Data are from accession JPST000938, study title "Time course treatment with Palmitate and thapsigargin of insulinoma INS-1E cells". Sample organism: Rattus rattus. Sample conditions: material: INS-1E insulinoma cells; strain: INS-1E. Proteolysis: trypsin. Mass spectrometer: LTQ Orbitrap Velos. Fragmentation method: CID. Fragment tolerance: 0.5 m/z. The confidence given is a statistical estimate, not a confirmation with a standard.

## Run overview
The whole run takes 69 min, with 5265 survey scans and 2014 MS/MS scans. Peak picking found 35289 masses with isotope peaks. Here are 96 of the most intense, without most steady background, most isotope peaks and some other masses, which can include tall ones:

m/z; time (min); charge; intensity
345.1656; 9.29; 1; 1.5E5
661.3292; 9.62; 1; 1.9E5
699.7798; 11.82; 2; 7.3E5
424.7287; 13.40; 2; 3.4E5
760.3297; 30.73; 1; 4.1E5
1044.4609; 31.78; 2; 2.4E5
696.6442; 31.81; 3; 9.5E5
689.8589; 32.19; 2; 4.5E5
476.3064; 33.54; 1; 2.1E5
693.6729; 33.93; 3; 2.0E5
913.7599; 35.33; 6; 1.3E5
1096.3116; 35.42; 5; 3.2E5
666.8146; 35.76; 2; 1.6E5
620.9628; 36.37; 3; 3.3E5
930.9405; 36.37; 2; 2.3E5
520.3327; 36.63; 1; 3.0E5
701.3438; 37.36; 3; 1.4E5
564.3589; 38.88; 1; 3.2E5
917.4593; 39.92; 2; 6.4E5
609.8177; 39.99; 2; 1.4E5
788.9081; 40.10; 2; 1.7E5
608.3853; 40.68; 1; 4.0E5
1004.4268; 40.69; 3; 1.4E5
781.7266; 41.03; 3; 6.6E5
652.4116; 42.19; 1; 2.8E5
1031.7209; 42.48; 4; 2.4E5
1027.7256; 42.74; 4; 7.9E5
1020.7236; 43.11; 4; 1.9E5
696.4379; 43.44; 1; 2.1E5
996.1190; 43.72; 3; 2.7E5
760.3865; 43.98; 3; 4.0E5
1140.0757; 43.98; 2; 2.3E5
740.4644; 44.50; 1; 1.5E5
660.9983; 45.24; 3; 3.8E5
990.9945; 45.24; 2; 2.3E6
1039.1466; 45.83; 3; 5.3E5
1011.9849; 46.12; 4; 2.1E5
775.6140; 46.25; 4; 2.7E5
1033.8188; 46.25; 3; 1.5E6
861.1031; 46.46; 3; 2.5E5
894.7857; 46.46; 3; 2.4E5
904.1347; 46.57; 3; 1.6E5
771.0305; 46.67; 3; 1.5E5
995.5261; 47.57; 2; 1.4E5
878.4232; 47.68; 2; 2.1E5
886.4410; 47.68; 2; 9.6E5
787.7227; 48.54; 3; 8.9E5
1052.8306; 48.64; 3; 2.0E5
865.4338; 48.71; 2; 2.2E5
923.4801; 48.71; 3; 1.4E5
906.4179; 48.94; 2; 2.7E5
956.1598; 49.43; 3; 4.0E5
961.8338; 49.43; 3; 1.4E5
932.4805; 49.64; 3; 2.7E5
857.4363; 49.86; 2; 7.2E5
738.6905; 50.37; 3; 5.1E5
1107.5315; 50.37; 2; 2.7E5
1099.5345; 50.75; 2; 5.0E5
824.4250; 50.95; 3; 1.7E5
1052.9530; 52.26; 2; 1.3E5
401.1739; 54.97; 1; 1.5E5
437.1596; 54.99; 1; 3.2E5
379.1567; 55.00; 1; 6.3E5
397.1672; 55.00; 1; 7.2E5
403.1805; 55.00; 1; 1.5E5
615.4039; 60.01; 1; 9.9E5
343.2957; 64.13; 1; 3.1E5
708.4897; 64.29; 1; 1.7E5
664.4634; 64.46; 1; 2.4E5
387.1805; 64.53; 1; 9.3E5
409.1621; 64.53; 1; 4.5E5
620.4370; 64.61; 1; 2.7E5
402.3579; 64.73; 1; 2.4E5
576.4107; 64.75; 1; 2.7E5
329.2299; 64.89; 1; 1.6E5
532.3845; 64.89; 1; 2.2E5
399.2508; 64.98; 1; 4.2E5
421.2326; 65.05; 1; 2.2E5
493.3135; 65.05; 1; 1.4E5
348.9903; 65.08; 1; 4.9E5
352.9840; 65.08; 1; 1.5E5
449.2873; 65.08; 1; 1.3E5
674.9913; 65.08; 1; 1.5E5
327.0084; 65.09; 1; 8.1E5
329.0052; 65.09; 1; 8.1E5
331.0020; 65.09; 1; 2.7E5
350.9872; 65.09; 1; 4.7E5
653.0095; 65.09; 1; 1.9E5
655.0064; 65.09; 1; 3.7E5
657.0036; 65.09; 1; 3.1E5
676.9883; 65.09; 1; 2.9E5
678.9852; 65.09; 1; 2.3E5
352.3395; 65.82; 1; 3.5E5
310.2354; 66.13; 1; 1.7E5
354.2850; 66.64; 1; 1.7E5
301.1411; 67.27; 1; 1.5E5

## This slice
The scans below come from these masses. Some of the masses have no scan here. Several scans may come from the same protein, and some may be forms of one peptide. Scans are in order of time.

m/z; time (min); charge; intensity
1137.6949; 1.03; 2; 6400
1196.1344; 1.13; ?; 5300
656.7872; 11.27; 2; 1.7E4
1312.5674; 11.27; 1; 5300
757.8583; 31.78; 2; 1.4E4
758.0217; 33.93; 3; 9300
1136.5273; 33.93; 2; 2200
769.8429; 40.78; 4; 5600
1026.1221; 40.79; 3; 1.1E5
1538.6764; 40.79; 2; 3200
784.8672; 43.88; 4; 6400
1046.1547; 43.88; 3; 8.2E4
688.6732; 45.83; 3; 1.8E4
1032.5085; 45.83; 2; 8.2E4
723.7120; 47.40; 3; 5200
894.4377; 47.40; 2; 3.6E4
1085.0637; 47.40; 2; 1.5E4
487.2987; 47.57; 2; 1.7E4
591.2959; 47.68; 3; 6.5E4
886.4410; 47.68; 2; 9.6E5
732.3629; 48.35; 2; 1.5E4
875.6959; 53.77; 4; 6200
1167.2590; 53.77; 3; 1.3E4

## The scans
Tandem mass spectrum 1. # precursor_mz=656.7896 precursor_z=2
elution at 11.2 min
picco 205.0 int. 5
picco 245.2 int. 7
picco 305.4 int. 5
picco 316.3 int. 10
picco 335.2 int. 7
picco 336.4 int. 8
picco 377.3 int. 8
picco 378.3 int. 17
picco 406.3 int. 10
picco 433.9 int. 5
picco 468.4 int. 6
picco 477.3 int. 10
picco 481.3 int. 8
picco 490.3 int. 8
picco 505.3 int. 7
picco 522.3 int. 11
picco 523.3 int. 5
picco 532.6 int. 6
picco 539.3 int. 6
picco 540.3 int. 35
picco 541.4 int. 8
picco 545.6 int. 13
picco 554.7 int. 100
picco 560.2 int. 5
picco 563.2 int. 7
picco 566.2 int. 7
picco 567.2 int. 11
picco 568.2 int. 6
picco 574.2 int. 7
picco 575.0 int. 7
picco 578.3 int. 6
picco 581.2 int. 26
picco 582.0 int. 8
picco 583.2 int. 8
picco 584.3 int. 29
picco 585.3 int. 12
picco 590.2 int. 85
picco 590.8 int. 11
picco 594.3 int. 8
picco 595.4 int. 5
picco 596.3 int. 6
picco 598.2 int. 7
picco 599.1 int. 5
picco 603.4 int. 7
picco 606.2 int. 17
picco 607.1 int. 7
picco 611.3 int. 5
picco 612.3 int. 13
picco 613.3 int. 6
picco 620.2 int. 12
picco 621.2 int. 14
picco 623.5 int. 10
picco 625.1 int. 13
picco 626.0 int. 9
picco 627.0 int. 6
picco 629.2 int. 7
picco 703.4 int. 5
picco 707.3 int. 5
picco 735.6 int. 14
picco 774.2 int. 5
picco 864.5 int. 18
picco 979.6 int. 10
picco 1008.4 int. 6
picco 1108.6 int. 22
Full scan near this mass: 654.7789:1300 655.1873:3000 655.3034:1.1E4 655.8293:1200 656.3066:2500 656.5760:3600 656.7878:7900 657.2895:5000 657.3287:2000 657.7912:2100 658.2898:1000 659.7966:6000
Best match: [iTRAQ8plex]-TAEEEDEAD
Confidence in the match: 90%
Other possibilities: none
Peak labels:
picco 205.0 int. 5 "y2"
picco 245.2 int. 7 "none"
picco 305.4 int. 5 "none"
picco 316.3 int. 10 "y3-H2O"
picco 335.2 int. 7 "none"
picco 336.4 int. 8 "none"
picco 377.3 int. 8 "none"
picco 378.3 int. 17 "a1"
picco 406.3 int. 10 "b1"
picco 433.9 int. 5 "none"
picco 468.4 int. 6 "none"
picco 477.3 int. 10 "b2"
picco 481.3 int. 8 "none"
picco 490.3 int. 8 "none"
picco 505.3 int. 7 "none"
picco 522.3 int. 11 "none"
picco 523.3 int. 5 "none"
picco 532.6 int. 6 "none"
picco 539.3 int. 6 "none"
picco 540.3 int. 35 "none"
picco 541.4 int. 8 "none"
picco 545.6 int. 13 "none"
picco 554.7 int. 100 "none"
picco 560.2 int. 5 "y5-H2O"
picco 563.2 int. 7 "none"
picco 566.2 int. 7 "none"
picco 567.2 int. 11 "none"
picco 568.2 int. 6 "none"
picco 574.2 int. 7 "none"
picco 575.0 int. 7 "none"
picco 578.3 int. 6 "none"
picco 581.2 int. 26 "none"
picco 582.0 int. 8 "none"
picco 583.2 int. 8 "none"
picco 584.3 int. 29 "none"
picco 585.3 int. 12 "none"
picco 590.2 int. 85 "none"
picco 590.8 int. 11 "none"
picco 594.3 int. 8 "none"
picco 595.4 int. 5 "none"
picco 596.3 int. 6 "none"
picco 598.2 int. 7 "none"
picco 599.1 int. 5 "none"
picco 603.4 int. 7 "none"
picco 606.2 int. 17 "b3"
picco 607.1 int. 7 "b3 13C"
picco 611.3 int. 5 "none"
picco 612.3 int. 13 "none"
picco 613.3 int. 6 "none"
picco 620.2 int. 12 "none"
picco 621.2 int. 14 "none"
picco 623.5 int. 10 "none"
picco 625.1 int. 13 "none"
picco 626.0 int. 9 "none"
picco 627.0 int. 6 "none"
picco 629.2 int. 7 "none"
picco 703.4 int. 5 "none"
picco 707.3 int. 5 "y6"
picco 735.6 int. 14 "b4"
picco 774.2 int. 5 "none"
picco 864.5 int. 18 "b5"
picco 979.6 int. 10 "b6"
picco 1008.4 int. 6 "none"
picco 1108.6 int. 22 "b7"

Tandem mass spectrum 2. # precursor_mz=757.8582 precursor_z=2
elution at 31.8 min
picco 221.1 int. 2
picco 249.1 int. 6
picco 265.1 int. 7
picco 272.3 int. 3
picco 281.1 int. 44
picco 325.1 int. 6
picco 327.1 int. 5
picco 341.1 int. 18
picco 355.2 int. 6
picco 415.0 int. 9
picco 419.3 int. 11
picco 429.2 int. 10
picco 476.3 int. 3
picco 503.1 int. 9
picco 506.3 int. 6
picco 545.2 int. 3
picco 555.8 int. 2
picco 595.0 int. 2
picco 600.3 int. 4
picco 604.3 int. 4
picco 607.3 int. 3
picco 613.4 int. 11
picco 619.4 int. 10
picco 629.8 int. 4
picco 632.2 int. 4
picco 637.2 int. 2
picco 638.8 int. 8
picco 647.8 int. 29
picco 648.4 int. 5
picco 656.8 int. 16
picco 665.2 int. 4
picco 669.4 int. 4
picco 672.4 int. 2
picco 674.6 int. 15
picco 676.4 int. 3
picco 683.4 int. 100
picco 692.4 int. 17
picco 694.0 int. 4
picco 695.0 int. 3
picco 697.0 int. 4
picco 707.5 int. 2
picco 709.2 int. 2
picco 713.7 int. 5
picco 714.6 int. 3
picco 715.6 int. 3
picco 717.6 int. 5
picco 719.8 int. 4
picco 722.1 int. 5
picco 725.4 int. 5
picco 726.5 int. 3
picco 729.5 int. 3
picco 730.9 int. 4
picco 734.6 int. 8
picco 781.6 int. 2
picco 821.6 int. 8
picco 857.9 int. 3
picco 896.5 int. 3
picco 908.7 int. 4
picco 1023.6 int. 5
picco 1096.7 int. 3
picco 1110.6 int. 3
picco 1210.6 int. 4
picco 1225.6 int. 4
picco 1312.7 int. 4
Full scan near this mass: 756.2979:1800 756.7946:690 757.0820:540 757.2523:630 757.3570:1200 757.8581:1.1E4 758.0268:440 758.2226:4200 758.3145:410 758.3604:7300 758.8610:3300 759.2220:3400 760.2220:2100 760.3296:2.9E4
Best match: [iTRAQ8plex]-NSLDSSDSDSAL
Confidence in the match: 90%
Other possibilities: none
Peak labels:
picco 221.1 int. 2 "none"
picco 249.1 int. 6 "none"
picco 265.1 int. 7 "none"
picco 272.3 int. 3 "y3-H2O"
picco 281.1 int. 44 "none"
picco 325.1 int. 6 "none"
picco 327.1 int. 5 "none"
picco 341.1 int. 18 "none"
picco 355.2 int. 6 "none"
picco 415.0 int. 9 "none"
picco 419.3 int. 11 "b1"
picco 429.2 int. 10 "none"
picco 476.3 int. 3 "none"
picco 503.1 int. 9 "none"
picco 506.3 int. 6 "b2"
picco 545.2 int. 3 "none"
picco 555.8 int. 2 "none"
picco 595.0 int. 2 "none"
picco 600.3 int. 4 "none"
picco 604.3 int. 4 "none"
picco 607.3 int. 3 "y6"
picco 613.4 int. 11 "none"
picco 619.4 int. 10 "b3"
picco 629.8 int. 4 "none"
picco 632.2 int. 4 "none"
picco 637.2 int. 2 "none"
picco 638.8 int. 8 "none"
picco 647.8 int. 29 "none"
picco 648.4 int. 5 "none"
picco 656.8 int. 16 "none"
picco 665.2 int. 4 "none"
picco 669.4 int. 4 "none"
picco 672.4 int. 2 "none"
picco 674.6 int. 15 "none"
picco 676.4 int. 3 "none"
picco 683.4 int. 100 "none"
picco 692.4 int. 17 "none"
picco 694.0 int. 4 "none"
picco 695.0 int. 3 "none"
picco 697.0 int. 4 "none"
picco 707.5 int. 2 "none"
picco 709.2 int. 2 "none"
picco 713.7 int. 5 "none"
picco 714.6 int. 3 "none"
picco 715.6 int. 3 "none"
picco 717.6 int. 5 "none"
picco 719.8 int. 4 "none"
picco 722.1 int. 5 "none"
picco 725.4 int. 5 "none"
picco 726.5 int. 3 "none"
picco 729.5 int. 3 "none"
picco 730.9 int. 4 "none"
picco 734.6 int. 8 "b4"
picco 781.6 int. 2 "none"
picco 821.6 int. 8 "b5"
picco 857.9 int. 3 "none"
picco 896.5 int. 3 "y9"
picco 908.7 int. 4 "none"
picco 1023.6 int. 5 "b7"
picco 1096.7 int. 3 "none"
picco 1110.6 int. 3 "b8"
picco 1210.6 int. 4 "none"
picco 1225.6 int. 4 "b9"
picco 1312.7 int. 4 "b10"

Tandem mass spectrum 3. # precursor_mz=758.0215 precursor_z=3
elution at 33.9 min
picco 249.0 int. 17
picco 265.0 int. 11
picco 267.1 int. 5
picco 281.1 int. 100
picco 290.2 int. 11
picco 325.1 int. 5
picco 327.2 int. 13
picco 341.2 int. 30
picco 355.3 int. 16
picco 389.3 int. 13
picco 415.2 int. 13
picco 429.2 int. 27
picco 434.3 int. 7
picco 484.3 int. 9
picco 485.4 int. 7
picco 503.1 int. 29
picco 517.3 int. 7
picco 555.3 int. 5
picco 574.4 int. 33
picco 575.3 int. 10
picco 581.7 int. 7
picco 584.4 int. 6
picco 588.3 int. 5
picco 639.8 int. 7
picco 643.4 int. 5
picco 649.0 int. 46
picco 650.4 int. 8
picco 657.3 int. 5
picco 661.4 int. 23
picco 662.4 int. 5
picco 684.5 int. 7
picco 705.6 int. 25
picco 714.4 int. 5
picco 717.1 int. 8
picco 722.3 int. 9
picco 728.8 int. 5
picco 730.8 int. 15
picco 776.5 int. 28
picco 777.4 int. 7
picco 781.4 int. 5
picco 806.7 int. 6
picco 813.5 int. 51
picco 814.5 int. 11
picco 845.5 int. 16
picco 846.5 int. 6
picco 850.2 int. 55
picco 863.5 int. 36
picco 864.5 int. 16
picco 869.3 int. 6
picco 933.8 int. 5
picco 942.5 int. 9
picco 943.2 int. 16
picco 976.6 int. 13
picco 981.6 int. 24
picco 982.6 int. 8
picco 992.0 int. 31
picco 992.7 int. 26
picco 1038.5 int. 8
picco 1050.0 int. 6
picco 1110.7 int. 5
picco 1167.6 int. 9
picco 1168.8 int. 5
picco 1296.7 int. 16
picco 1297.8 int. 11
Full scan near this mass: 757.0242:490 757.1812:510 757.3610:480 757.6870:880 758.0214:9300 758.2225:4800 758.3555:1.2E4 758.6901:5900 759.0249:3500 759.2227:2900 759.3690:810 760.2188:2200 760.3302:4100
Best match: [iTRAQ8plex]-ETDYPAGEELSDSGQVDR
Confidence in the match: 99%
Other possibilities: none
Peak labels:
picco 249.0 int. 17 "none"
picco 265.0 int. 11 "none"
picco 267.1 int. 5 "none"
picco 281.1 int. 100 "none"
picco 290.2 int. 11 "y2"
picco 325.1 int. 5 "none"
picco 327.2 int. 13 "none"
picco 341.2 int. 30 "none"
picco 355.3 int. 16 "none"
picco 389.3 int. 13 "y3"
picco 415.2 int. 13 "none"
picco 429.2 int. 27 "none"
picco 434.3 int. 7 "b1"
picco 484.3 int. 9 "none"
picco 485.4 int. 7 "none"
picco 503.1 int. 29 "none"
picco 517.3 int. 7 "none"
picco 555.3 int. 5 "none"
picco 574.4 int. 33 "y5"
picco 575.3 int. 10 "y5 13C"
picco 581.7 int. 7 "none"
picco 584.4 int. 6 "b8++"
picco 588.3 int. 5 "none"
picco 639.8 int. 7 "b9-H2O++"
picco 643.4 int. 5 "y6-H2O"
picco 649.0 int. 46 "b9++"
picco 650.4 int. 8 "b3"
picco 657.3 int. 5 "none"
picco 661.4 int. 23 "y6"
picco 662.4 int. 5 "y6 13C"
picco 684.5 int. 7 "none"
picco 705.6 int. 25 "b10++"
picco 714.4 int. 5 "none"
picco 717.1 int. 8 "none"
picco 722.3 int. 9 "none"
picco 728.8 int. 5 "none"
picco 730.8 int. 15 "y14++"
picco 776.5 int. 28 "y7"
picco 777.4 int. 7 "y7 13C"
picco 781.4 int. 5 "none"
picco 806.7 int. 6 "b12++"
picco 813.5 int. 51 "b4"
picco 814.5 int. 11 "b4 13C"
picco 845.5 int. 16 "y8-H2O"
picco 846.5 int. 6 "none"
picco 850.2 int. 55 "b13++"
picco 863.5 int. 36 "y8"
picco 864.5 int. 16 "y8 13C"
picco 869.3 int. 6 "none"
picco 933.8 int. 5 "none"
picco 942.5 int. 9 "b15++"
picco 943.2 int. 16 "none"
picco 976.6 int. 13 "y9"
picco 981.6 int. 24 "b6"
picco 982.6 int. 8 "b6 13C"
picco 992.0 int. 31 "b16++"
picco 992.7 int. 26 "none"
picco 1038.5 int. 8 "b7"
picco 1050.0 int. 6 "none"
picco 1110.7 int. 5 "none"
picco 1167.6 int. 9 "b8"
picco 1168.8 int. 5 "b8 13C"
picco 1296.7 int. 16 "b9"
picco 1297.8 int. 11 "b9 13C"

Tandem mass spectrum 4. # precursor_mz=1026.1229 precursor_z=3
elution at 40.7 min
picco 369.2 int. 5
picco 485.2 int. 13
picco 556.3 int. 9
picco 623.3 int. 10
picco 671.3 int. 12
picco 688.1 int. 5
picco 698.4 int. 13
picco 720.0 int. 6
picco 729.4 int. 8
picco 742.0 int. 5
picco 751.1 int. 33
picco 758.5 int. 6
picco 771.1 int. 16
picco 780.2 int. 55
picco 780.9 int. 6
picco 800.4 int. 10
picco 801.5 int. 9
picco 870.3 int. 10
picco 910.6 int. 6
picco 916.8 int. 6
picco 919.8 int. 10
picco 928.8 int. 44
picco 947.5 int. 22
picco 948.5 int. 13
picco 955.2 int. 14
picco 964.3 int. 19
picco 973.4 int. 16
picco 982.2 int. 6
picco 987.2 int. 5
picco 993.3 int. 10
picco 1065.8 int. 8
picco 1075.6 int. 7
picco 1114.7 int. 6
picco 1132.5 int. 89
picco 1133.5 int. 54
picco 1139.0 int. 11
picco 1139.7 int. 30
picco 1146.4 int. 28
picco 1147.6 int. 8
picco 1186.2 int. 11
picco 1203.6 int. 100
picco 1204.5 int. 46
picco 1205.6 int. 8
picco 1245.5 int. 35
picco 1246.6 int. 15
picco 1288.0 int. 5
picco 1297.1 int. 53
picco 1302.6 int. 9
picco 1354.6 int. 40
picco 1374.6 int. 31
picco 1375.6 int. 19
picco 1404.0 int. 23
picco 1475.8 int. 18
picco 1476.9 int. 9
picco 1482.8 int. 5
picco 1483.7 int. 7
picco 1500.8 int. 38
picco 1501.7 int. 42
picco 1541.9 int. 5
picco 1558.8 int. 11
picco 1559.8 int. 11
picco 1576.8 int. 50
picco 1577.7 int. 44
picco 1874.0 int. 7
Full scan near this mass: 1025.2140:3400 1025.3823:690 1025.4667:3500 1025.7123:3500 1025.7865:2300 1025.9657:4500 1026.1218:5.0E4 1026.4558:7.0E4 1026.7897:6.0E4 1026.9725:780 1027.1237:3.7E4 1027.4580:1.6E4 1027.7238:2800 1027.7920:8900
Best match: [iTRAQ8plex]-TYEDGM[Oxidation]EVETTPTVAGQFEDADVDH
Confidence in the match: 99%
Other possibilities: none
Peak labels:
picco 369.2 int. 5 "none"
picco 485.2 int. 13 "y4"
picco 556.3 int. 9 "y5"
picco 623.3 int. 10 "none"
picco 671.3 int. 12 "y6"
picco 688.1 int. 5 "b9++"
picco 698.4 int. 13 "b3"
picco 720.0 int. 6 "none"
picco 729.4 int. 8 "none"
picco 742.0 int. 5 "y14-H2O++"
picco 751.1 int. 33 "y14++"
picco 758.5 int. 6 "none"
picco 771.1 int. 16 "none"
picco 780.2 int. 55 "none"
picco 780.9 int. 6 "none"
picco 800.4 int. 10 "y7"
picco 801.5 int. 9 "none"
picco 870.3 int. 10 "b5"
picco 910.6 int. 6 "none"
picco 916.8 int. 6 "y17++"
picco 919.8 int. 10 "none"
picco 928.8 int. 44 "b14-H2O++"
picco 947.5 int. 22 "y8"
picco 948.5 int. 13 "y8 13C"
picco 955.2 int. 14 "none"
picco 964.3 int. 19 "b15-H2O++"
picco 973.4 int. 16 "b15++"
picco 982.2 int. 6 "none"
picco 987.2 int. 5 "none"
picco 993.3 int. 10 "none"
picco 1065.8 int. 8 "b17++"
picco 1075.6 int. 7 "y9"
picco 1114.7 int. 6 "y10-H2O"
picco 1132.5 int. 89 "y10"
picco 1133.5 int. 54 "y10 13C"
picco 1139.0 int. 11 "b18++"
picco 1139.7 int. 30 "none"
picco 1146.4 int. 28 "b7"
picco 1147.6 int. 8 "none"
picco 1186.2 int. 11 "none"
picco 1203.6 int. 100 "y11"
picco 1204.5 int. 46 "y11 13C"
picco 1205.6 int. 8 "none"
picco 1245.5 int. 35 "b8"
picco 1246.6 int. 15 "b8 13C"
picco 1288.0 int. 5 "none"
picco 1297.1 int. 53 "b21++"
picco 1302.6 int. 9 "y12"
picco 1354.6 int. 40 "b22++"
picco 1374.6 int. 31 "b9"
picco 1375.6 int. 19 "b9 13C"
picco 1404.0 int. 23 "b23++"
picco 1475.8 int. 18 "b10"
picco 1476.9 int. 9 "b10 13C"
picco 1482.8 int. 5 "y14-H2O"
picco 1483.7 int. 7 "y14-NH3"
picco 1500.8 int. 38 "y14"
picco 1501.7 int. 42 "y14 13C"
picco 1541.9 int. 5 "none"
picco 1558.8 int. 11 "b11-H2O"
picco 1559.8 int. 11 "b11-H2O 13C"
picco 1576.8 int. 50 "b11"
picco 1577.7 int. 44 "b11 13C"
picco 1874.0 int. 7 "b14"

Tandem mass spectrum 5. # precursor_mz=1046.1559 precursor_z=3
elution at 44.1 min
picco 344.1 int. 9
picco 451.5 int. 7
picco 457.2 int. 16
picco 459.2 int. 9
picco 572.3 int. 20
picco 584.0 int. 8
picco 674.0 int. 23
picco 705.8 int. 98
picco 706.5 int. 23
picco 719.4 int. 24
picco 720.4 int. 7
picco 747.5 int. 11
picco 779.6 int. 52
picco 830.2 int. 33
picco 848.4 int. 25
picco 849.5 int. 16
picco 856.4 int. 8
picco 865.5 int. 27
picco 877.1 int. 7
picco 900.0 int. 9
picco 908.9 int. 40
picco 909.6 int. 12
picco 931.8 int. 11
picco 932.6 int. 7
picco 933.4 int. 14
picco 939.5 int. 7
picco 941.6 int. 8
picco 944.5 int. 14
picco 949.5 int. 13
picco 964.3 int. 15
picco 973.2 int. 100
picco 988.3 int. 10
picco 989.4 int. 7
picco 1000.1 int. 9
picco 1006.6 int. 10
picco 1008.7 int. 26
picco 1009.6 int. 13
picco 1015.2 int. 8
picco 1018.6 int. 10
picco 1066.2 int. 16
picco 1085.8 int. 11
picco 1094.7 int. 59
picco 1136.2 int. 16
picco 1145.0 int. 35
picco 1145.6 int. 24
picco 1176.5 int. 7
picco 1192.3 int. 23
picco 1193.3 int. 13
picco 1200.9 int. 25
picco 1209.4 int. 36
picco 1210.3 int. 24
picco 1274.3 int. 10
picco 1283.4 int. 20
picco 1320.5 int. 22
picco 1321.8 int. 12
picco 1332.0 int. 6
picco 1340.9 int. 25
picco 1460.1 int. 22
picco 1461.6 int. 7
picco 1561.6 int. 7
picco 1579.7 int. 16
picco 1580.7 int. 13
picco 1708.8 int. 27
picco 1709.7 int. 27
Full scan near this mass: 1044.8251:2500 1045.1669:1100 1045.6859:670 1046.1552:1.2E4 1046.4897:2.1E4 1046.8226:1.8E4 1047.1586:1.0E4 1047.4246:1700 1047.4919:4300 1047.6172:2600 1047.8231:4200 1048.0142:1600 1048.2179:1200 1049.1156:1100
Best match: [Acetyl]-ADDLDFETGDAGASATFPM[Oxidation]QC[Carbamidomethyl]SALRK[iTRAQ8plex]
Confidence in the match: 99%
Other possibilities: none
Peak labels:
picco 344.1 int. 9 "b3"
picco 451.5 int. 7 "y1"
picco 457.2 int. 16 "b4"
picco 459.2 int. 9 "none"
picco 572.3 int. 20 "b5"
picco 584.0 int. 8 "y7++"
picco 674.0 int. 23 "none"
picco 705.8 int. 98 "y9++"
picco 706.5 int. 23 "none"
picco 719.4 int. 24 "b6"
picco 720.4 int. 7 "none"
picco 747.5 int. 11 "none"
picco 779.6 int. 52 "y10++"
picco 830.2 int. 33 "y11++"
picco 848.4 int. 25 "b7"
picco 849.5 int. 16 "b7 13C"
picco 856.4 int. 8 "none"
picco 865.5 int. 27 "y12++"
picco 877.1 int. 7 "none"
picco 900.0 int. 9 "y13-H2O++"
picco 908.9 int. 40 "y13++"
picco 909.6 int. 12 "none"
picco 931.8 int. 11 "y23+++"
picco 932.6 int. 7 "none"
picco 933.4 int. 14 "none"
picco 939.5 int. 7 "none"
picco 941.6 int. 8 "none"
picco 944.5 int. 14 "y14++"
picco 949.5 int. 13 "b8"
picco 964.3 int. 15 "none"
picco 973.2 int. 100 "y15++"
picco 988.3 int. 10 "none"
picco 989.4 int. 7 "none"
picco 1000.1 int. 9 "none"
picco 1006.6 int. 10 "b9"
picco 1008.7 int. 26 "y16++ or y25+++"
picco 1009.6 int. 13 "none"
picco 1015.2 int. 8 "none"
picco 1018.6 int. 10 "none"
picco 1066.2 int. 16 "y17++"
picco 1085.8 int. 11 "none"
picco 1094.7 int. 59 "y18++"
picco 1136.2 int. 16 "y19-H2O++"
picco 1145.0 int. 35 "y19++"
picco 1145.6 int. 24 "none"
picco 1176.5 int. 7 "none"
picco 1192.3 int. 23 "none"
picco 1193.3 int. 13 "none"
picco 1200.9 int. 25 "none"
picco 1209.4 int. 36 "b23++ or y20++"
picco 1210.3 int. 24 "none"
picco 1274.3 int. 10 "y21-H2O++"
picco 1283.4 int. 20 "y21++"
picco 1320.5 int. 22 "b13"
picco 1321.8 int. 12 "none"
picco 1332.0 int. 6 "none"
picco 1340.9 int. 25 "y22++"
picco 1460.1 int. 22 "none"
picco 1461.6 int. 7 "none"
picco 1561.6 int. 7 "b16-H2O"
picco 1579.7 int. 16 "b16"
picco 1580.7 int. 13 "b16 13C"
picco 1708.8 int. 27 "none"
picco 1709.7 int. 27 "none"

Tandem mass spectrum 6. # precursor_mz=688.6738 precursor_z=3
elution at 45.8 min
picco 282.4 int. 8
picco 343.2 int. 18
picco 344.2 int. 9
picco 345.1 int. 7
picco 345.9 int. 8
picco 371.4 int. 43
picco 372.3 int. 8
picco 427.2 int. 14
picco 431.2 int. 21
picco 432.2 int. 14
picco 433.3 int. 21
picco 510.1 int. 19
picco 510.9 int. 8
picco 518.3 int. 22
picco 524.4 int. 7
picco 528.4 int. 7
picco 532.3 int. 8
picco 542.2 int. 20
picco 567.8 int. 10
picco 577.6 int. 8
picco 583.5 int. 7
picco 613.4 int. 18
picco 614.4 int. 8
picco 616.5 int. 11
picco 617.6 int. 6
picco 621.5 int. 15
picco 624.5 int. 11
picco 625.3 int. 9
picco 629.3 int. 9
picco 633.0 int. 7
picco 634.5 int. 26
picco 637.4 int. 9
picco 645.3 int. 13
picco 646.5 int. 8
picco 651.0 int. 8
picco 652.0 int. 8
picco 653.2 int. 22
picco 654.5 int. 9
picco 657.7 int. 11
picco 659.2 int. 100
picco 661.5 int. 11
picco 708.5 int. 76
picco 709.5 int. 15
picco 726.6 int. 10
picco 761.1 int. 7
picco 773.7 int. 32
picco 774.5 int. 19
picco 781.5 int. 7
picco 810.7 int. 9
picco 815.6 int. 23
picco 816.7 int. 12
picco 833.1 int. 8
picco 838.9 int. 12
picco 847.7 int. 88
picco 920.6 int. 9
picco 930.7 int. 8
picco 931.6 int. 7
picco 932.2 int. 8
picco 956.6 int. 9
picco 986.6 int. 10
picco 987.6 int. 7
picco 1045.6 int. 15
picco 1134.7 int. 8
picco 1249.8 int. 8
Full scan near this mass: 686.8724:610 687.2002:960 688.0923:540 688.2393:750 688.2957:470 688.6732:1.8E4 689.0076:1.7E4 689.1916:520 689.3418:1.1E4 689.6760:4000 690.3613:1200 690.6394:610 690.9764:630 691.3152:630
Best match: [iTRAQ8plex]-SSASAPDVDDPEAFPALA
Confidence in the match: 90%
Other possibilities: none
Peak labels:
picco 282.4 int. 8 "none"
picco 343.2 int. 18 "none"
picco 344.2 int. 9 "none"
picco 345.1 int. 7 "none"
picco 345.9 int. 8 "none"
picco 371.4 int. 43 "y4"
picco 372.3 int. 8 "y4 13C"
picco 427.2 int. 14 "none"
picco 431.2 int. 21 "none"
picco 432.2 int. 14 "none"
picco 433.3 int. 21 "none"
picco 510.1 int. 19 "none"
picco 510.9 int. 8 "none"
picco 518.3 int. 22 "y5"
picco 524.4 int. 7 "none"
picco 528.4 int. 7 "none"
picco 532.3 int. 8 "none"
picco 542.2 int. 20 "none"
picco 567.8 int. 10 "b9++"
picco 577.6 int. 8 "none"
picco 583.5 int. 7 "none"
picco 613.4 int. 18 "none"
picco 614.4 int. 8 "none"
picco 616.5 int. 11 "b10-H2O++"
picco 617.6 int. 6 "none"
picco 621.5 int. 15 "none"
picco 624.5 int. 11 "none"
picco 625.3 int. 9 "none"
picco 629.3 int. 9 "none"
picco 633.0 int. 7 "none"
picco 634.5 int. 26 "none"
picco 637.4 int. 9 "b4"
picco 645.3 int. 13 "none"
picco 646.5 int. 8 "none"
picco 651.0 int. 8 "none"
picco 652.0 int. 8 "none"
picco 653.2 int. 22 "none"
picco 654.5 int. 9 "none"
picco 657.7 int. 11 "none"
picco 659.2 int. 100 "none"
picco 661.5 int. 11 "none"
picco 708.5 int. 76 "b5"
picco 709.5 int. 15 "b5 13C"
picco 726.6 int. 10 "none"
picco 761.1 int. 7 "none"
picco 773.7 int. 32 "b13++"
picco 774.5 int. 19 "none"
picco 781.5 int. 7 "none"
picco 810.7 int. 9 "none"
picco 815.6 int. 23 "y8"
picco 816.7 int. 12 "y8 13C"
picco 833.1 int. 8 "none"
picco 838.9 int. 12 "none"
picco 847.7 int. 88 "b14++"
picco 920.6 int. 9 "b7"
picco 930.7 int. 8 "y9"
picco 931.6 int. 7 "none"
picco 932.2 int. 8 "none"
picco 956.6 int. 9 "none"
picco 986.6 int. 10 "none"
picco 987.6 int. 7 "none"
picco 1045.6 int. 15 "y10"
picco 1134.7 int. 8 "b9"
picco 1249.8 int. 8 "b10"

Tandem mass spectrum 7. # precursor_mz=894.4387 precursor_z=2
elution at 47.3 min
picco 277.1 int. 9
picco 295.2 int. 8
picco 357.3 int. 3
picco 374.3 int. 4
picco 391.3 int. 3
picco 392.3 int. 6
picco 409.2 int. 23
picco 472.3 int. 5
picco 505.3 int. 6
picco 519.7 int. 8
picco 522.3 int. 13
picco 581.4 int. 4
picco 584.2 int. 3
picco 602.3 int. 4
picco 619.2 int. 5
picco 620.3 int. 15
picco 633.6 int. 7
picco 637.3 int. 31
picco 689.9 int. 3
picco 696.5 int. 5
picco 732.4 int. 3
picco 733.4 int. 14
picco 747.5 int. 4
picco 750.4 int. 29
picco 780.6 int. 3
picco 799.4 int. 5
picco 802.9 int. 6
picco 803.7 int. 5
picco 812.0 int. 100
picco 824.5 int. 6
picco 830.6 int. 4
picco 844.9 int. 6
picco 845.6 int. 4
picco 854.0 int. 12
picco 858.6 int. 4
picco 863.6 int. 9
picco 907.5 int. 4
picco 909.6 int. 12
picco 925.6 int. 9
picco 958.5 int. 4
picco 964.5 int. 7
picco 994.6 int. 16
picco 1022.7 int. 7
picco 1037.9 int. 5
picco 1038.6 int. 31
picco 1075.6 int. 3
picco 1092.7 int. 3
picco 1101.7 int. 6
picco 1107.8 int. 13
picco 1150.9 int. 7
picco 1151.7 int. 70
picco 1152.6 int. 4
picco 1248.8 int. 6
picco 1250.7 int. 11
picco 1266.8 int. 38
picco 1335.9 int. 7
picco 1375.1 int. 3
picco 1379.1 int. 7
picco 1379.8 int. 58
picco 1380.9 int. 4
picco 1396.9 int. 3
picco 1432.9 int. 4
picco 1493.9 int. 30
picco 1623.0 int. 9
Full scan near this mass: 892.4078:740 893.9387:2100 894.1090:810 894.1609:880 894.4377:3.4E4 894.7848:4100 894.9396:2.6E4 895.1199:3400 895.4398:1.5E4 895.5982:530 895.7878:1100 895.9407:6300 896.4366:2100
Best match: [iTRAQ8plex]-M[Dioxidation]LDQTLLDLNEM[Oxidation]
Confidence in the match: 80%
Other possibilities: something unlisted (20%)
Peak labels:
picco 277.1 int. 9 "y2-H2O"
picco 295.2 int. 8 "y2"
picco 357.3 int. 3 "none"
picco 374.3 int. 4 "none"
picco 391.3 int. 3 "y3-H2O"
picco 392.3 int. 6 "none"
picco 409.2 int. 23 "y3"
picco 472.3 int. 5 "none"
picco 505.3 int. 6 "y4-NH3"
picco 519.7 int. 8 "none"
picco 522.3 int. 13 "y4"
picco 581.4 int. 4 "b2"
picco 584.2 int. 3 "none"
picco 602.3 int. 4 "none"
picco 619.2 int. 5 "none"
picco 620.3 int. 15 "y5-NH3"
picco 633.6 int. 7 "none"
picco 637.3 int. 31 "y5"
picco 689.9 int. 3 "none"
picco 696.5 int. 5 "b3"
picco 732.4 int. 3 "y6-H2O"
picco 733.4 int. 14 "y6-NH3"
picco 747.5 int. 4 "none"
picco 750.4 int. 29 "y6"
picco 780.6 int. 3 "none"
picco 799.4 int. 5 "none"
picco 802.9 int. 6 "none"
picco 803.7 int. 5 "none"
picco 812.0 int. 100 "none"
picco 824.5 int. 6 "b4"
picco 830.6 int. 4 "none"
picco 844.9 int. 6 "none"
picco 845.6 int. 4 "y7-H2O"
picco 854.0 int. 12 "none"
picco 858.6 int. 4 "none"
picco 863.6 int. 9 "y7"
picco 907.5 int. 4 "b5-H2O"
picco 909.6 int. 12 "none"
picco 925.6 int. 9 "b5"
picco 958.5 int. 4 "none"
picco 964.5 int. 7 "y8"
picco 994.6 int. 16 "none"
picco 1022.7 int. 7 "none"
picco 1037.9 int. 5 "none"
picco 1038.6 int. 31 "b6"
picco 1075.6 int. 3 "y9-NH3"
picco 1092.7 int. 3 "y9"
picco 1101.7 int. 6 "none"
picco 1107.8 int. 13 "none"
picco 1150.9 int. 7 "none"
picco 1151.7 int. 70 "b7"
picco 1152.6 int. 4 "b7 13C"
picco 1248.8 int. 6 "b8-H2O"
picco 1250.7 int. 11 "none"
picco 1266.8 int. 38 "b8"
picco 1335.9 int. 7 "none"
picco 1375.1 int. 3 "none"
picco 1379.1 int. 7 "none"
picco 1379.8 int. 58 "b9"
picco 1380.9 int. 4 "b9 13C"
picco 1396.9 int. 3 "none"
picco 1432.9 int. 4 "none"
picco 1493.9 int. 30 "b10"
picco 1623.0 int. 9 "b11"

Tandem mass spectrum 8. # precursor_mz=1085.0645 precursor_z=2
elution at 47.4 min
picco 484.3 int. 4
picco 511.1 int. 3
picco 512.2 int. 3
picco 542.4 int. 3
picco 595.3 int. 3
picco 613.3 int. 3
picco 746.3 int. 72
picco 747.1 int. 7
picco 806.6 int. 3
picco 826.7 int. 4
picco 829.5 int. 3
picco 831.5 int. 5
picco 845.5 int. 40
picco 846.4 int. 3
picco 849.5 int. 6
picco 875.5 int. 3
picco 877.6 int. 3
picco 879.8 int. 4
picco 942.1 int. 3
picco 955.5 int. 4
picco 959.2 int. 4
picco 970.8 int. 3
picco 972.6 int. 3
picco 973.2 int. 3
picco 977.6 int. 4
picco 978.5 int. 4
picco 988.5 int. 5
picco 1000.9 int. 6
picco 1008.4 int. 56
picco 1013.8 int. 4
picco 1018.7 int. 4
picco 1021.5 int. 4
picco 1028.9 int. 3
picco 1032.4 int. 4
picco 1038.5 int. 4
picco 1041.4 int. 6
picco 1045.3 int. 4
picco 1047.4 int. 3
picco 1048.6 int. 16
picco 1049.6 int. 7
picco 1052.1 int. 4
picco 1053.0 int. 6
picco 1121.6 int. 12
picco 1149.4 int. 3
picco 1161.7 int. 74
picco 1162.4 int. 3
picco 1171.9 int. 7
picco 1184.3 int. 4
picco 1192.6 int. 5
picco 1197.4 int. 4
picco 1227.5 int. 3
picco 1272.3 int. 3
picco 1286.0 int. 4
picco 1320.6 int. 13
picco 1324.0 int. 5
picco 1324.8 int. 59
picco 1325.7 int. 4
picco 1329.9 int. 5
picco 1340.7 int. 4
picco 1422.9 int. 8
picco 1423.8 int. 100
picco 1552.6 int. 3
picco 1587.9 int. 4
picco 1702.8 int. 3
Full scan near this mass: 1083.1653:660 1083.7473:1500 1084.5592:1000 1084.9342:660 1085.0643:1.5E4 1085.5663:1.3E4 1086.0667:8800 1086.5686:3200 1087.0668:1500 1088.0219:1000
Best match: [iTRAQ8plex]-GSITSVQAIYVPADDLTD
Confidence in the match: 90%
Other possibilities: none
Peak labels:
picco 484.3 int. 4 "none"
picco 511.1 int. 3 "none"
picco 512.2 int. 3 "none"
picco 542.4 int. 3 "none"
picco 595.3 int. 3 "none"
picco 613.3 int. 3 "none"
picco 746.3 int. 72 "y7"
picco 747.1 int. 7 "none"
picco 806.6 int. 3 "none"
picco 826.7 int. 4 "none"
picco 829.5 int. 3 "none"
picco 831.5 int. 5 "b6-H2O"
picco 845.5 int. 40 "y8"
picco 846.4 int. 3 "y8 13C"
picco 849.5 int. 6 "b6"
picco 875.5 int. 3 "none"
picco 877.6 int. 3 "none"
picco 879.8 int. 4 "none"
picco 942.1 int. 3 "none"
picco 955.5 int. 4 "none"
picco 959.2 int. 4 "none"
picco 970.8 int. 3 "none"
picco 972.6 int. 3 "none"
picco 973.2 int. 3 "none"
picco 977.6 int. 4 "b7"
picco 978.5 int. 4 "none"
picco 988.5 int. 5 "none"
picco 1000.9 int. 6 "none"
picco 1008.4 int. 56 "y9"
picco 1013.8 int. 4 "none"
picco 1018.7 int. 4 "none"
picco 1021.5 int. 4 "none"
picco 1028.9 int. 3 "none"
picco 1032.4 int. 4 "none"
picco 1038.5 int. 4 "none"
picco 1041.4 int. 6 "none"
picco 1045.3 int. 4 "none"
picco 1047.4 int. 3 "none"
picco 1048.6 int. 16 "b8"
picco 1049.6 int. 7 "b8 13C"
picco 1052.1 int. 4 "none"
picco 1053.0 int. 6 "none"
picco 1121.6 int. 12 "y10"
picco 1149.4 int. 3 "none"
picco 1161.7 int. 74 "b9"
picco 1162.4 int. 3 "none"
picco 1171.9 int. 7 "none"
picco 1184.3 int. 4 "none"
picco 1192.6 int. 5 "y11"
picco 1197.4 int. 4 "none"
picco 1227.5 int. 3 "none"
picco 1272.3 int. 3 "none"
picco 1286.0 int. 4 "none"
picco 1320.6 int. 13 "y12"
picco 1324.0 int. 5 "none"
picco 1324.8 int. 59 "b10"
picco 1325.7 int. 4 "b10 13C"
picco 1329.9 int. 5 "none"
picco 1340.7 int. 4 "none"
picco 1422.9 int. 8 "none"
picco 1423.8 int. 100 "b11"
picco 1552.6 int. 3 "none"
picco 1587.9 int. 4 "none"
picco 1702.8 int. 3 "none"

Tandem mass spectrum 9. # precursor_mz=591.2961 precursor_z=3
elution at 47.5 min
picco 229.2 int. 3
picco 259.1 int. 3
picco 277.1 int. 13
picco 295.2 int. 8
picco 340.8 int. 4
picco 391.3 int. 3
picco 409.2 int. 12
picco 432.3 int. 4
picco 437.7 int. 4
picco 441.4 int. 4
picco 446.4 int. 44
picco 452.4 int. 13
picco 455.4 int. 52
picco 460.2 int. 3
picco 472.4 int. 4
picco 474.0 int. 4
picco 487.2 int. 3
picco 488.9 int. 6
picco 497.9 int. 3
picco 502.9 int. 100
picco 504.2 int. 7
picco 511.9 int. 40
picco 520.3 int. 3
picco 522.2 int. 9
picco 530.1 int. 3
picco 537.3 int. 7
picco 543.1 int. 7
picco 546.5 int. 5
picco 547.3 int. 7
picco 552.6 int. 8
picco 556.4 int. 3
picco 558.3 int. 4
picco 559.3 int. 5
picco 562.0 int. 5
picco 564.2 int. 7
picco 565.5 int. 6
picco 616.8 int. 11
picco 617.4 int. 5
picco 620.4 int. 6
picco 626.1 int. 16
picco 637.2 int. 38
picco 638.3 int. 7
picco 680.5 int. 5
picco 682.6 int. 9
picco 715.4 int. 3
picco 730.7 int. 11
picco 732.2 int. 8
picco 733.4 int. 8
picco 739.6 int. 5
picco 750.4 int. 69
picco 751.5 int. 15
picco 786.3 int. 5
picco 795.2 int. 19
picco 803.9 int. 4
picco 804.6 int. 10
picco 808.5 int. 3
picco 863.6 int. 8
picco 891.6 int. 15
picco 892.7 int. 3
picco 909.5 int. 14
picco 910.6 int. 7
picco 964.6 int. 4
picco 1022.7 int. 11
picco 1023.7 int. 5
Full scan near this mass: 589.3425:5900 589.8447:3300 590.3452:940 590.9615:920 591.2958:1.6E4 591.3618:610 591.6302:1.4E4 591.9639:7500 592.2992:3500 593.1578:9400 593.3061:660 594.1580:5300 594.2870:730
Best match: [iTRAQ8plex]-M[Oxidation]LDQTLLDLNEM[Oxidation]
Confidence in the match: 99%
Other possibilities: none
Peak labels:
picco 229.2 int. 3 "none"
picco 259.1 int. 3 "none"
picco 277.1 int. 13 "y2-H2O"
picco 295.2 int. 8 "y2"
picco 340.8 int. 4 "none"
picco 391.3 int. 3 "y3-H2O"
picco 409.2 int. 12 "y3"
picco 432.3 int. 4 "none"
picco 437.7 int. 4 "none"
picco 441.4 int. 4 "none"
picco 446.4 int. 44 "none"
picco 452.4 int. 13 "b1"
picco 455.4 int. 52 "b5++"
picco 460.2 int. 3 "none"
picco 472.4 int. 4 "none"
picco 474.0 int. 4 "none"
picco 487.2 int. 3 "none"
picco 488.9 int. 6 "none"
picco 497.9 int. 3 "none"
picco 502.9 int. 100 "b6-H2O++"
picco 504.2 int. 7 "none"
picco 511.9 int. 40 "b6++"
picco 520.3 int. 3 "none"
picco 522.2 int. 9 "y4"
picco 530.1 int. 3 "none"
picco 537.3 int. 7 "a2"
picco 543.1 int. 7 "none"
picco 546.5 int. 5 "none"
picco 547.3 int. 7 "none"
picco 552.6 int. 8 "none"
picco 556.4 int. 3 "none"
picco 558.3 int. 4 "none"
picco 559.3 int. 5 "none"
picco 562.0 int. 5 "none"
picco 564.2 int. 7 "none"
picco 565.5 int. 6 "b2"
picco 616.8 int. 11 "b8-H2O++"
picco 617.4 int. 5 "none"
picco 620.4 int. 6 "none"
picco 626.1 int. 16 "b8++"
picco 637.2 int. 38 "y5"
picco 638.3 int. 7 "y5 13C"
picco 680.5 int. 5 "b3"
picco 682.6 int. 9 "b9++"
picco 715.4 int. 3 "none"
picco 730.7 int. 11 "b10-H2O++"
picco 732.2 int. 8 "none"
picco 733.4 int. 8 "y6-NH3"
picco 739.6 int. 5 "b10++"
picco 750.4 int. 69 "y6"
picco 751.5 int. 15 "y6 13C"
picco 786.3 int. 5 "none"
picco 795.2 int. 19 "b11-H2O++"
picco 803.9 int. 4 "none"
picco 804.6 int. 10 "none"
picco 808.5 int. 3 "b4"
picco 863.6 int. 8 "y7"
picco 891.6 int. 15 "b5-H2O"
picco 892.7 int. 3 "b5-H2O 13C"
picco 909.5 int. 14 "b5"
picco 910.6 int. 7 "b5 13C"
picco 964.6 int. 4 "y8"
picco 1022.7 int. 11 "b6"
picco 1023.7 int. 5 "b6 13C"

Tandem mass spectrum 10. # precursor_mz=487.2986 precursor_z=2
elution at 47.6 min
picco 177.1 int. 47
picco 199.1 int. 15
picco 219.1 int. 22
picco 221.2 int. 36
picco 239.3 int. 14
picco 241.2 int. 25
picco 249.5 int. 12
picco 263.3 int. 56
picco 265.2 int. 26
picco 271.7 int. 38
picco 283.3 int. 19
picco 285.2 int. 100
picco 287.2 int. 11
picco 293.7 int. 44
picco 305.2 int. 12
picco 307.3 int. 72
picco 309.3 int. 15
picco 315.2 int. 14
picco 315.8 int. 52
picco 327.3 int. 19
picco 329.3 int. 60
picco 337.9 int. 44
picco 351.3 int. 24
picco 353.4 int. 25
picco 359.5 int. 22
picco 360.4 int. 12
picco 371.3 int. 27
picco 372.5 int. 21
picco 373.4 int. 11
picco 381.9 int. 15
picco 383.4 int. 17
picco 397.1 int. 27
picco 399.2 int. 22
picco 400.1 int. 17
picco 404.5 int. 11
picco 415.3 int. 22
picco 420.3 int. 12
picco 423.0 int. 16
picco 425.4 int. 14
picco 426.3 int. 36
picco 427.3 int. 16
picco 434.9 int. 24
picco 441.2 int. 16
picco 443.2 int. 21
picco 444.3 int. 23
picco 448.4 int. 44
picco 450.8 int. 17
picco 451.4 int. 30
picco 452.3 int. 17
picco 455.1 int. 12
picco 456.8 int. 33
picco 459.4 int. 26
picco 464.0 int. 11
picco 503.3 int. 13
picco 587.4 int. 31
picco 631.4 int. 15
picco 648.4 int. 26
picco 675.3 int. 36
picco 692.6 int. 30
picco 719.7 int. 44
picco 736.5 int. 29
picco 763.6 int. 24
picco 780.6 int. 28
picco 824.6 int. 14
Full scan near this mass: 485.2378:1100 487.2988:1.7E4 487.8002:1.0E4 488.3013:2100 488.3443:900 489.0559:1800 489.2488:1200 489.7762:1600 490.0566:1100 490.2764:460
Best match: none found

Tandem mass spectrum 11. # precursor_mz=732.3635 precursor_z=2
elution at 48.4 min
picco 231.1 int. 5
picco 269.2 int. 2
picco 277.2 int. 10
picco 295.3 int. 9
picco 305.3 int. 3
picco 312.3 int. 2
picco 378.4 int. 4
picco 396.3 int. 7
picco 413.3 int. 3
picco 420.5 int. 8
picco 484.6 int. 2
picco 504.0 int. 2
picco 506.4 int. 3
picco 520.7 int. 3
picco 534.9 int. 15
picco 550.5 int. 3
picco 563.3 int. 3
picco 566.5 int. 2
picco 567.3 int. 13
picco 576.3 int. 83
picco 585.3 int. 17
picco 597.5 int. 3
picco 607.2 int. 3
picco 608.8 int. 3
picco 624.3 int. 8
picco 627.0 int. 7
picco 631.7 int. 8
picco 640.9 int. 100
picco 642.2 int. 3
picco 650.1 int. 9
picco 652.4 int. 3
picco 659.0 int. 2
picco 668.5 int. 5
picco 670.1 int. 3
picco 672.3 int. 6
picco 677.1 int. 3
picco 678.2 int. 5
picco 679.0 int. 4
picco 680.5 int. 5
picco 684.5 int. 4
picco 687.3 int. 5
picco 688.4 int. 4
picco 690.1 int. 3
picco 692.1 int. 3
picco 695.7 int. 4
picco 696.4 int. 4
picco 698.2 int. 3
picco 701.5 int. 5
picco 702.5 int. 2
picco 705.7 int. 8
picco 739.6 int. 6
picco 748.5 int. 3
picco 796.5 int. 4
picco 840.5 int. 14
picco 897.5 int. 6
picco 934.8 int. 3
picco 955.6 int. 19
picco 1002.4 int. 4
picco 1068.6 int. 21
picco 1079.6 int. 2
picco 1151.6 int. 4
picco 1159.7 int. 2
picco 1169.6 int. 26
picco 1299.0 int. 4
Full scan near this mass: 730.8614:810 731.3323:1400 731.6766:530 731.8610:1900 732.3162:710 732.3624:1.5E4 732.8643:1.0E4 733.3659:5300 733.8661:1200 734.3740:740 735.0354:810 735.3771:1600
Best match: [iTRAQ8plex]-DFTATDLTEF
Confidence in the match: 99%
Other possibilities: none
Peak labels:
picco 231.1 int. 5 "none"
picco 269.2 int. 2 "none"
picco 277.2 int. 10 "y2-H2O"
picco 295.3 int. 9 "y2"
picco 305.3 int. 3 "none"
picco 312.3 int. 2 "none"
picco 378.4 int. 4 "y3-H2O"
picco 396.3 int. 7 "y3"
picco 413.3 int. 3 "none"
picco 420.5 int. 8 "b1"
picco 484.6 int. 2 "none"
picco 504.0 int. 2 "none"
picco 506.4 int. 3 "none"
picco 520.7 int. 3 "none"
picco 534.9 int. 15 "none"
picco 550.5 int. 3 "none"
picco 563.3 int. 3 "none"
picco 566.5 int. 2 "none"
picco 567.3 int. 13 "b2"
picco 576.3 int. 83 "none"
picco 585.3 int. 17 "none"
picco 597.5 int. 3 "none"
picco 607.2 int. 3 "none"
picco 608.8 int. 3 "none"
picco 624.3 int. 8 "y5"
picco 627.0 int. 7 "none"
picco 631.7 int. 8 "none"
picco 640.9 int. 100 "none"
picco 642.2 int. 3 "none"
picco 650.1 int. 9 "none"
picco 652.4 int. 3 "none"
picco 659.0 int. 2 "none"
picco 668.5 int. 5 "b3"
picco 670.1 int. 3 "none"
picco 672.3 int. 6 "none"
picco 677.1 int. 3 "none"
picco 678.2 int. 5 "none"
picco 679.0 int. 4 "none"
picco 680.5 int. 5 "none"
picco 684.5 int. 4 "none"
picco 687.3 int. 5 "none"
picco 688.4 int. 4 "none"
picco 690.1 int. 3 "none"
picco 692.1 int. 3 "none"
picco 695.7 int. 4 "none"
picco 696.4 int. 4 "none"
picco 698.2 int. 3 "none"
picco 701.5 int. 5 "none"
picco 702.5 int. 2 "none"
picco 705.7 int. 8 "none"
picco 739.6 int. 6 "b4"
picco 748.5 int. 3 "none"
picco 796.5 int. 4 "y7"
picco 840.5 int. 14 "b5"
picco 897.5 int. 6 "y8"
picco 934.8 int. 3 "none"
picco 955.6 int. 19 "b6"
picco 1002.4 int. 4 "none"
picco 1068.6 int. 21 "b7"
picco 1079.6 int. 2 "none"
picco 1151.6 int. 4 "b8-H2O"
picco 1159.7 int. 2 "none"
picco 1169.6 int. 26 "b8"
picco 1299.0 int. 4 "none"

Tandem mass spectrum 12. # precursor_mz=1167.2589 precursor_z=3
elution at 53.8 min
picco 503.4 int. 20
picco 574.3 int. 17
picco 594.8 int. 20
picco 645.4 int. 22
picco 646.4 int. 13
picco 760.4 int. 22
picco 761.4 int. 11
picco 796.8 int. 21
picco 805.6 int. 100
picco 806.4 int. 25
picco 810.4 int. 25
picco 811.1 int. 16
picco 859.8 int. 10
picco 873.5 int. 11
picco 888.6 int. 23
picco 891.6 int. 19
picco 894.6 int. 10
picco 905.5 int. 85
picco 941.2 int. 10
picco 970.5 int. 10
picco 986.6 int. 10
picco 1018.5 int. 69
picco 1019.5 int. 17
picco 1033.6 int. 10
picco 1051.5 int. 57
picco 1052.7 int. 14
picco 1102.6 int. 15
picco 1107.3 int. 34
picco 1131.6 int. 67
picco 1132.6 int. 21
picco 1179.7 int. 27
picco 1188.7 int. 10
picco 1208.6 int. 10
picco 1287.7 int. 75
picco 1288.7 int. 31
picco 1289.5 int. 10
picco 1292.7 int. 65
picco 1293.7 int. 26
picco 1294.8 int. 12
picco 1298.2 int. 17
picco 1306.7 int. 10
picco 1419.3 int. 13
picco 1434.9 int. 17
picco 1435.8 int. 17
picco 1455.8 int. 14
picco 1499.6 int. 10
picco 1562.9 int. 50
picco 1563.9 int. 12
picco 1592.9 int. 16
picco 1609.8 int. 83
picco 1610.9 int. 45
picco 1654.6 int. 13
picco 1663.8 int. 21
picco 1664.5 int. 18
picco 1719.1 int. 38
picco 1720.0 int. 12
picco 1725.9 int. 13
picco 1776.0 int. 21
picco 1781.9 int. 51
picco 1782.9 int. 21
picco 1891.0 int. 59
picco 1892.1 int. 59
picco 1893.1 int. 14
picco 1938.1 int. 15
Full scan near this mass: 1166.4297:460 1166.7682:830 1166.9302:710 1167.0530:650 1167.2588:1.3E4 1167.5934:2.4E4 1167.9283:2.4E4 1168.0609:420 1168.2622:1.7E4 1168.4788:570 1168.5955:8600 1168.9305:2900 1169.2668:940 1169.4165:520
Best match: [iTRAQ8plex]-DGDDVVILGVFQGVGDPGYLQYQDAANTLR
Confidence in the match: 99%
Other possibilities: none
Peak labels:
picco 503.4 int. 20 "y4"
picco 574.3 int. 17 "y5"
picco 594.8 int. 20 "none"
picco 645.4 int. 22 "y6"
picco 646.4 int. 13 "none"
picco 760.4 int. 22 "y7"
picco 761.4 int. 11 "y7 13C"
picco 796.8 int. 21 "none"
picco 805.6 int. 100 "y14++"
picco 806.4 int. 25 "none"
picco 810.4 int. 25 "none"
picco 811.1 int. 16 "none"
picco 859.8 int. 10 "none"
picco 873.5 int. 11 "none"
picco 888.6 int. 23 "b15++ or y8"
picco 891.6 int. 19 "y16++"
picco 894.6 int. 10 "none"
picco 905.5 int. 85 "b6"
picco 941.2 int. 10 "y17++"
picco 970.5 int. 10 "none"
picco 986.6 int. 10 "none"
picco 1018.5 int. 69 "b7"
picco 1019.5 int. 17 "b7 13C"
picco 1033.6 int. 10 "y19++ or y9-H2O"
picco 1051.5 int. 57 "y9"
picco 1052.7 int. 14 "y9 13C"
picco 1102.6 int. 15 "none"
picco 1107.3 int. 34 "y20++"
picco 1131.6 int. 67 "b8"
picco 1132.6 int. 21 "b8 13C"
picco 1179.7 int. 27 "y10"
picco 1188.7 int. 10 "b9"
picco 1208.6 int. 10 "none"
picco 1287.7 int. 75 "b10"
picco 1288.7 int. 31 "b10 13C"
picco 1289.5 int. 10 "none"
picco 1292.7 int. 65 "y11"
picco 1293.7 int. 26 "y11 13C"
picco 1294.8 int. 12 "none"
picco 1298.2 int. 17 "none"
picco 1306.7 int. 10 "b22++"
picco 1419.3 int. 13 "b24-H2O++"
picco 1434.9 int. 17 "b11"
picco 1435.8 int. 17 "b11 13C"
picco 1455.8 int. 14 "y12"
picco 1499.6 int. 10 "b26++"
picco 1562.9 int. 50 "b12"
picco 1563.9 int. 12 "b12 13C"
picco 1592.9 int. 16 "y14-NH3"
picco 1609.8 int. 83 "y14"
picco 1610.9 int. 45 "y14 13C"
picco 1654.6 int. 13 "none"
picco 1663.8 int. 21 "b29++"
picco 1664.5 int. 18 "none"
picco 1719.1 int. 38 "b14"
picco 1720.0 int. 12 "b14 13C"
picco 1725.9 int. 13 "none"
picco 1776.0 int. 21 "b15"
picco 1781.9 int. 51 "y16"
picco 1782.9 int. 21 "y16 13C"
picco 1891.0 int. 59 "b16"
picco 1892.1 int. 59 "b16 13C"
picco 1893.1 int. 14 "none"
picco 1938.1 int. 15 "y18"

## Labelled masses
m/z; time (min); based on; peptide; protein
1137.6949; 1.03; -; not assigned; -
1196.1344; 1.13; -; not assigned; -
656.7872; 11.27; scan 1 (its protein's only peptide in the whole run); [iTRAQ8plex]-TAEEEDEAD; Ptms (rests on one peptide)
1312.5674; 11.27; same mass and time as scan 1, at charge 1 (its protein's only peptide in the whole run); [iTRAQ8plex]-TAEEEDEAD; Ptms (rests on one peptide)
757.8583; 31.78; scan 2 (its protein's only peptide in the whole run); [iTRAQ8plex]-NSLDSSDSDSAL; Ag2 (rests on one peptide)
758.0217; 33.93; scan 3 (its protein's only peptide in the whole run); [iTRAQ8plex]-ETDYPAGEELSDSGQVDR; Spag9 (rests on one peptide)
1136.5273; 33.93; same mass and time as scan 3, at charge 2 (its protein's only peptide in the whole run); [iTRAQ8plex]-ETDYPAGEELSDSGQVDR; Spag9 (rests on one peptide)
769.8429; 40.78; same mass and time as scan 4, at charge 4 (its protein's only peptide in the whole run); [iTRAQ8plex]-TYEDGM[Oxidation]EVETTPTVAGQFEDADVDH; Clns1a (rests on one peptide)
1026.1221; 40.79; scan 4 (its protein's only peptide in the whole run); [iTRAQ8plex]-TYEDGM[Oxidation]EVETTPTVAGQFEDADVDH; Clns1a (rests on one peptide)
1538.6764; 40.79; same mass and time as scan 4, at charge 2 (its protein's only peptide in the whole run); [iTRAQ8plex]-TYEDGM[Oxidation]EVETTPTVAGQFEDADVDH; Clns1a (rests on one peptide)
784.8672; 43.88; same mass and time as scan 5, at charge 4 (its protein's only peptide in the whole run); [Acetyl]-ADDLDFETGDAGASATFPM[Oxidation]QC[Carbamidomethyl]SALRK[iTRAQ8plex]; Eif5a (rests on one peptide)
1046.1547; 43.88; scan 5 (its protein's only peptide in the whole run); [Acetyl]-ADDLDFETGDAGASATFPM[Oxidation]QC[Carbamidomethyl]SALRK[iTRAQ8plex]; Eif5a (rests on one peptide)
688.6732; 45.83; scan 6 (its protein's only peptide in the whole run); [iTRAQ8plex]-SSASAPDVDDPEAFPALA; Serbp1 (rests on one peptide)
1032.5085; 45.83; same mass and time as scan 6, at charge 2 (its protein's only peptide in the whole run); [iTRAQ8plex]-SSASAPDVDDPEAFPALA; Serbp1 (rests on one peptide)
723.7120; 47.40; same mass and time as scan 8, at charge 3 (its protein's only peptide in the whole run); [iTRAQ8plex]-GSITSVQAIYVPADDLTD; Atp5f1b (rests on one peptide)
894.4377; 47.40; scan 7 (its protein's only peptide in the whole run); [iTRAQ8plex]-M[Dioxidation]LDQTLLDLNEM[Oxidation] (uncertain); Tpm3, if the peptide is right (rests on one peptide)
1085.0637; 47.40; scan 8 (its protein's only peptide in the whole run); [iTRAQ8plex]-GSITSVQAIYVPADDLTD; Atp5f1b (rests on one peptide)
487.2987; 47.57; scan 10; likely an ethoxylated polymer, in a series with steps of C2H4O; -
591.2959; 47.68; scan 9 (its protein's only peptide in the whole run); [iTRAQ8plex]-M[Oxidation]LDQTLLDLNEM[Oxidation]; Tpm3 (rests on one peptide)
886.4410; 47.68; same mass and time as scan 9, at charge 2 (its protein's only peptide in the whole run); [iTRAQ8plex]-M[Oxidation]LDQTLLDLNEM[Oxidation]; Tpm3 (rests on one peptide)
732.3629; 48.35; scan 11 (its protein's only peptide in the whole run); [iTRAQ8plex]-DFTATDLTEF; Acaa2 (rests on one peptide)
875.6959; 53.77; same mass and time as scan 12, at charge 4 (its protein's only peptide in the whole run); [iTRAQ8plex]-DGDDVVILGVFQGVGDPGYLQYQDAANTLR; Pdia4 (rests on one peptide)
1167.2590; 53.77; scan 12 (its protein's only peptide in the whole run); [iTRAQ8plex]-DGDDVVILGVFQGVGDPGYLQYQDAANTLR; Pdia4 (rests on one peptide)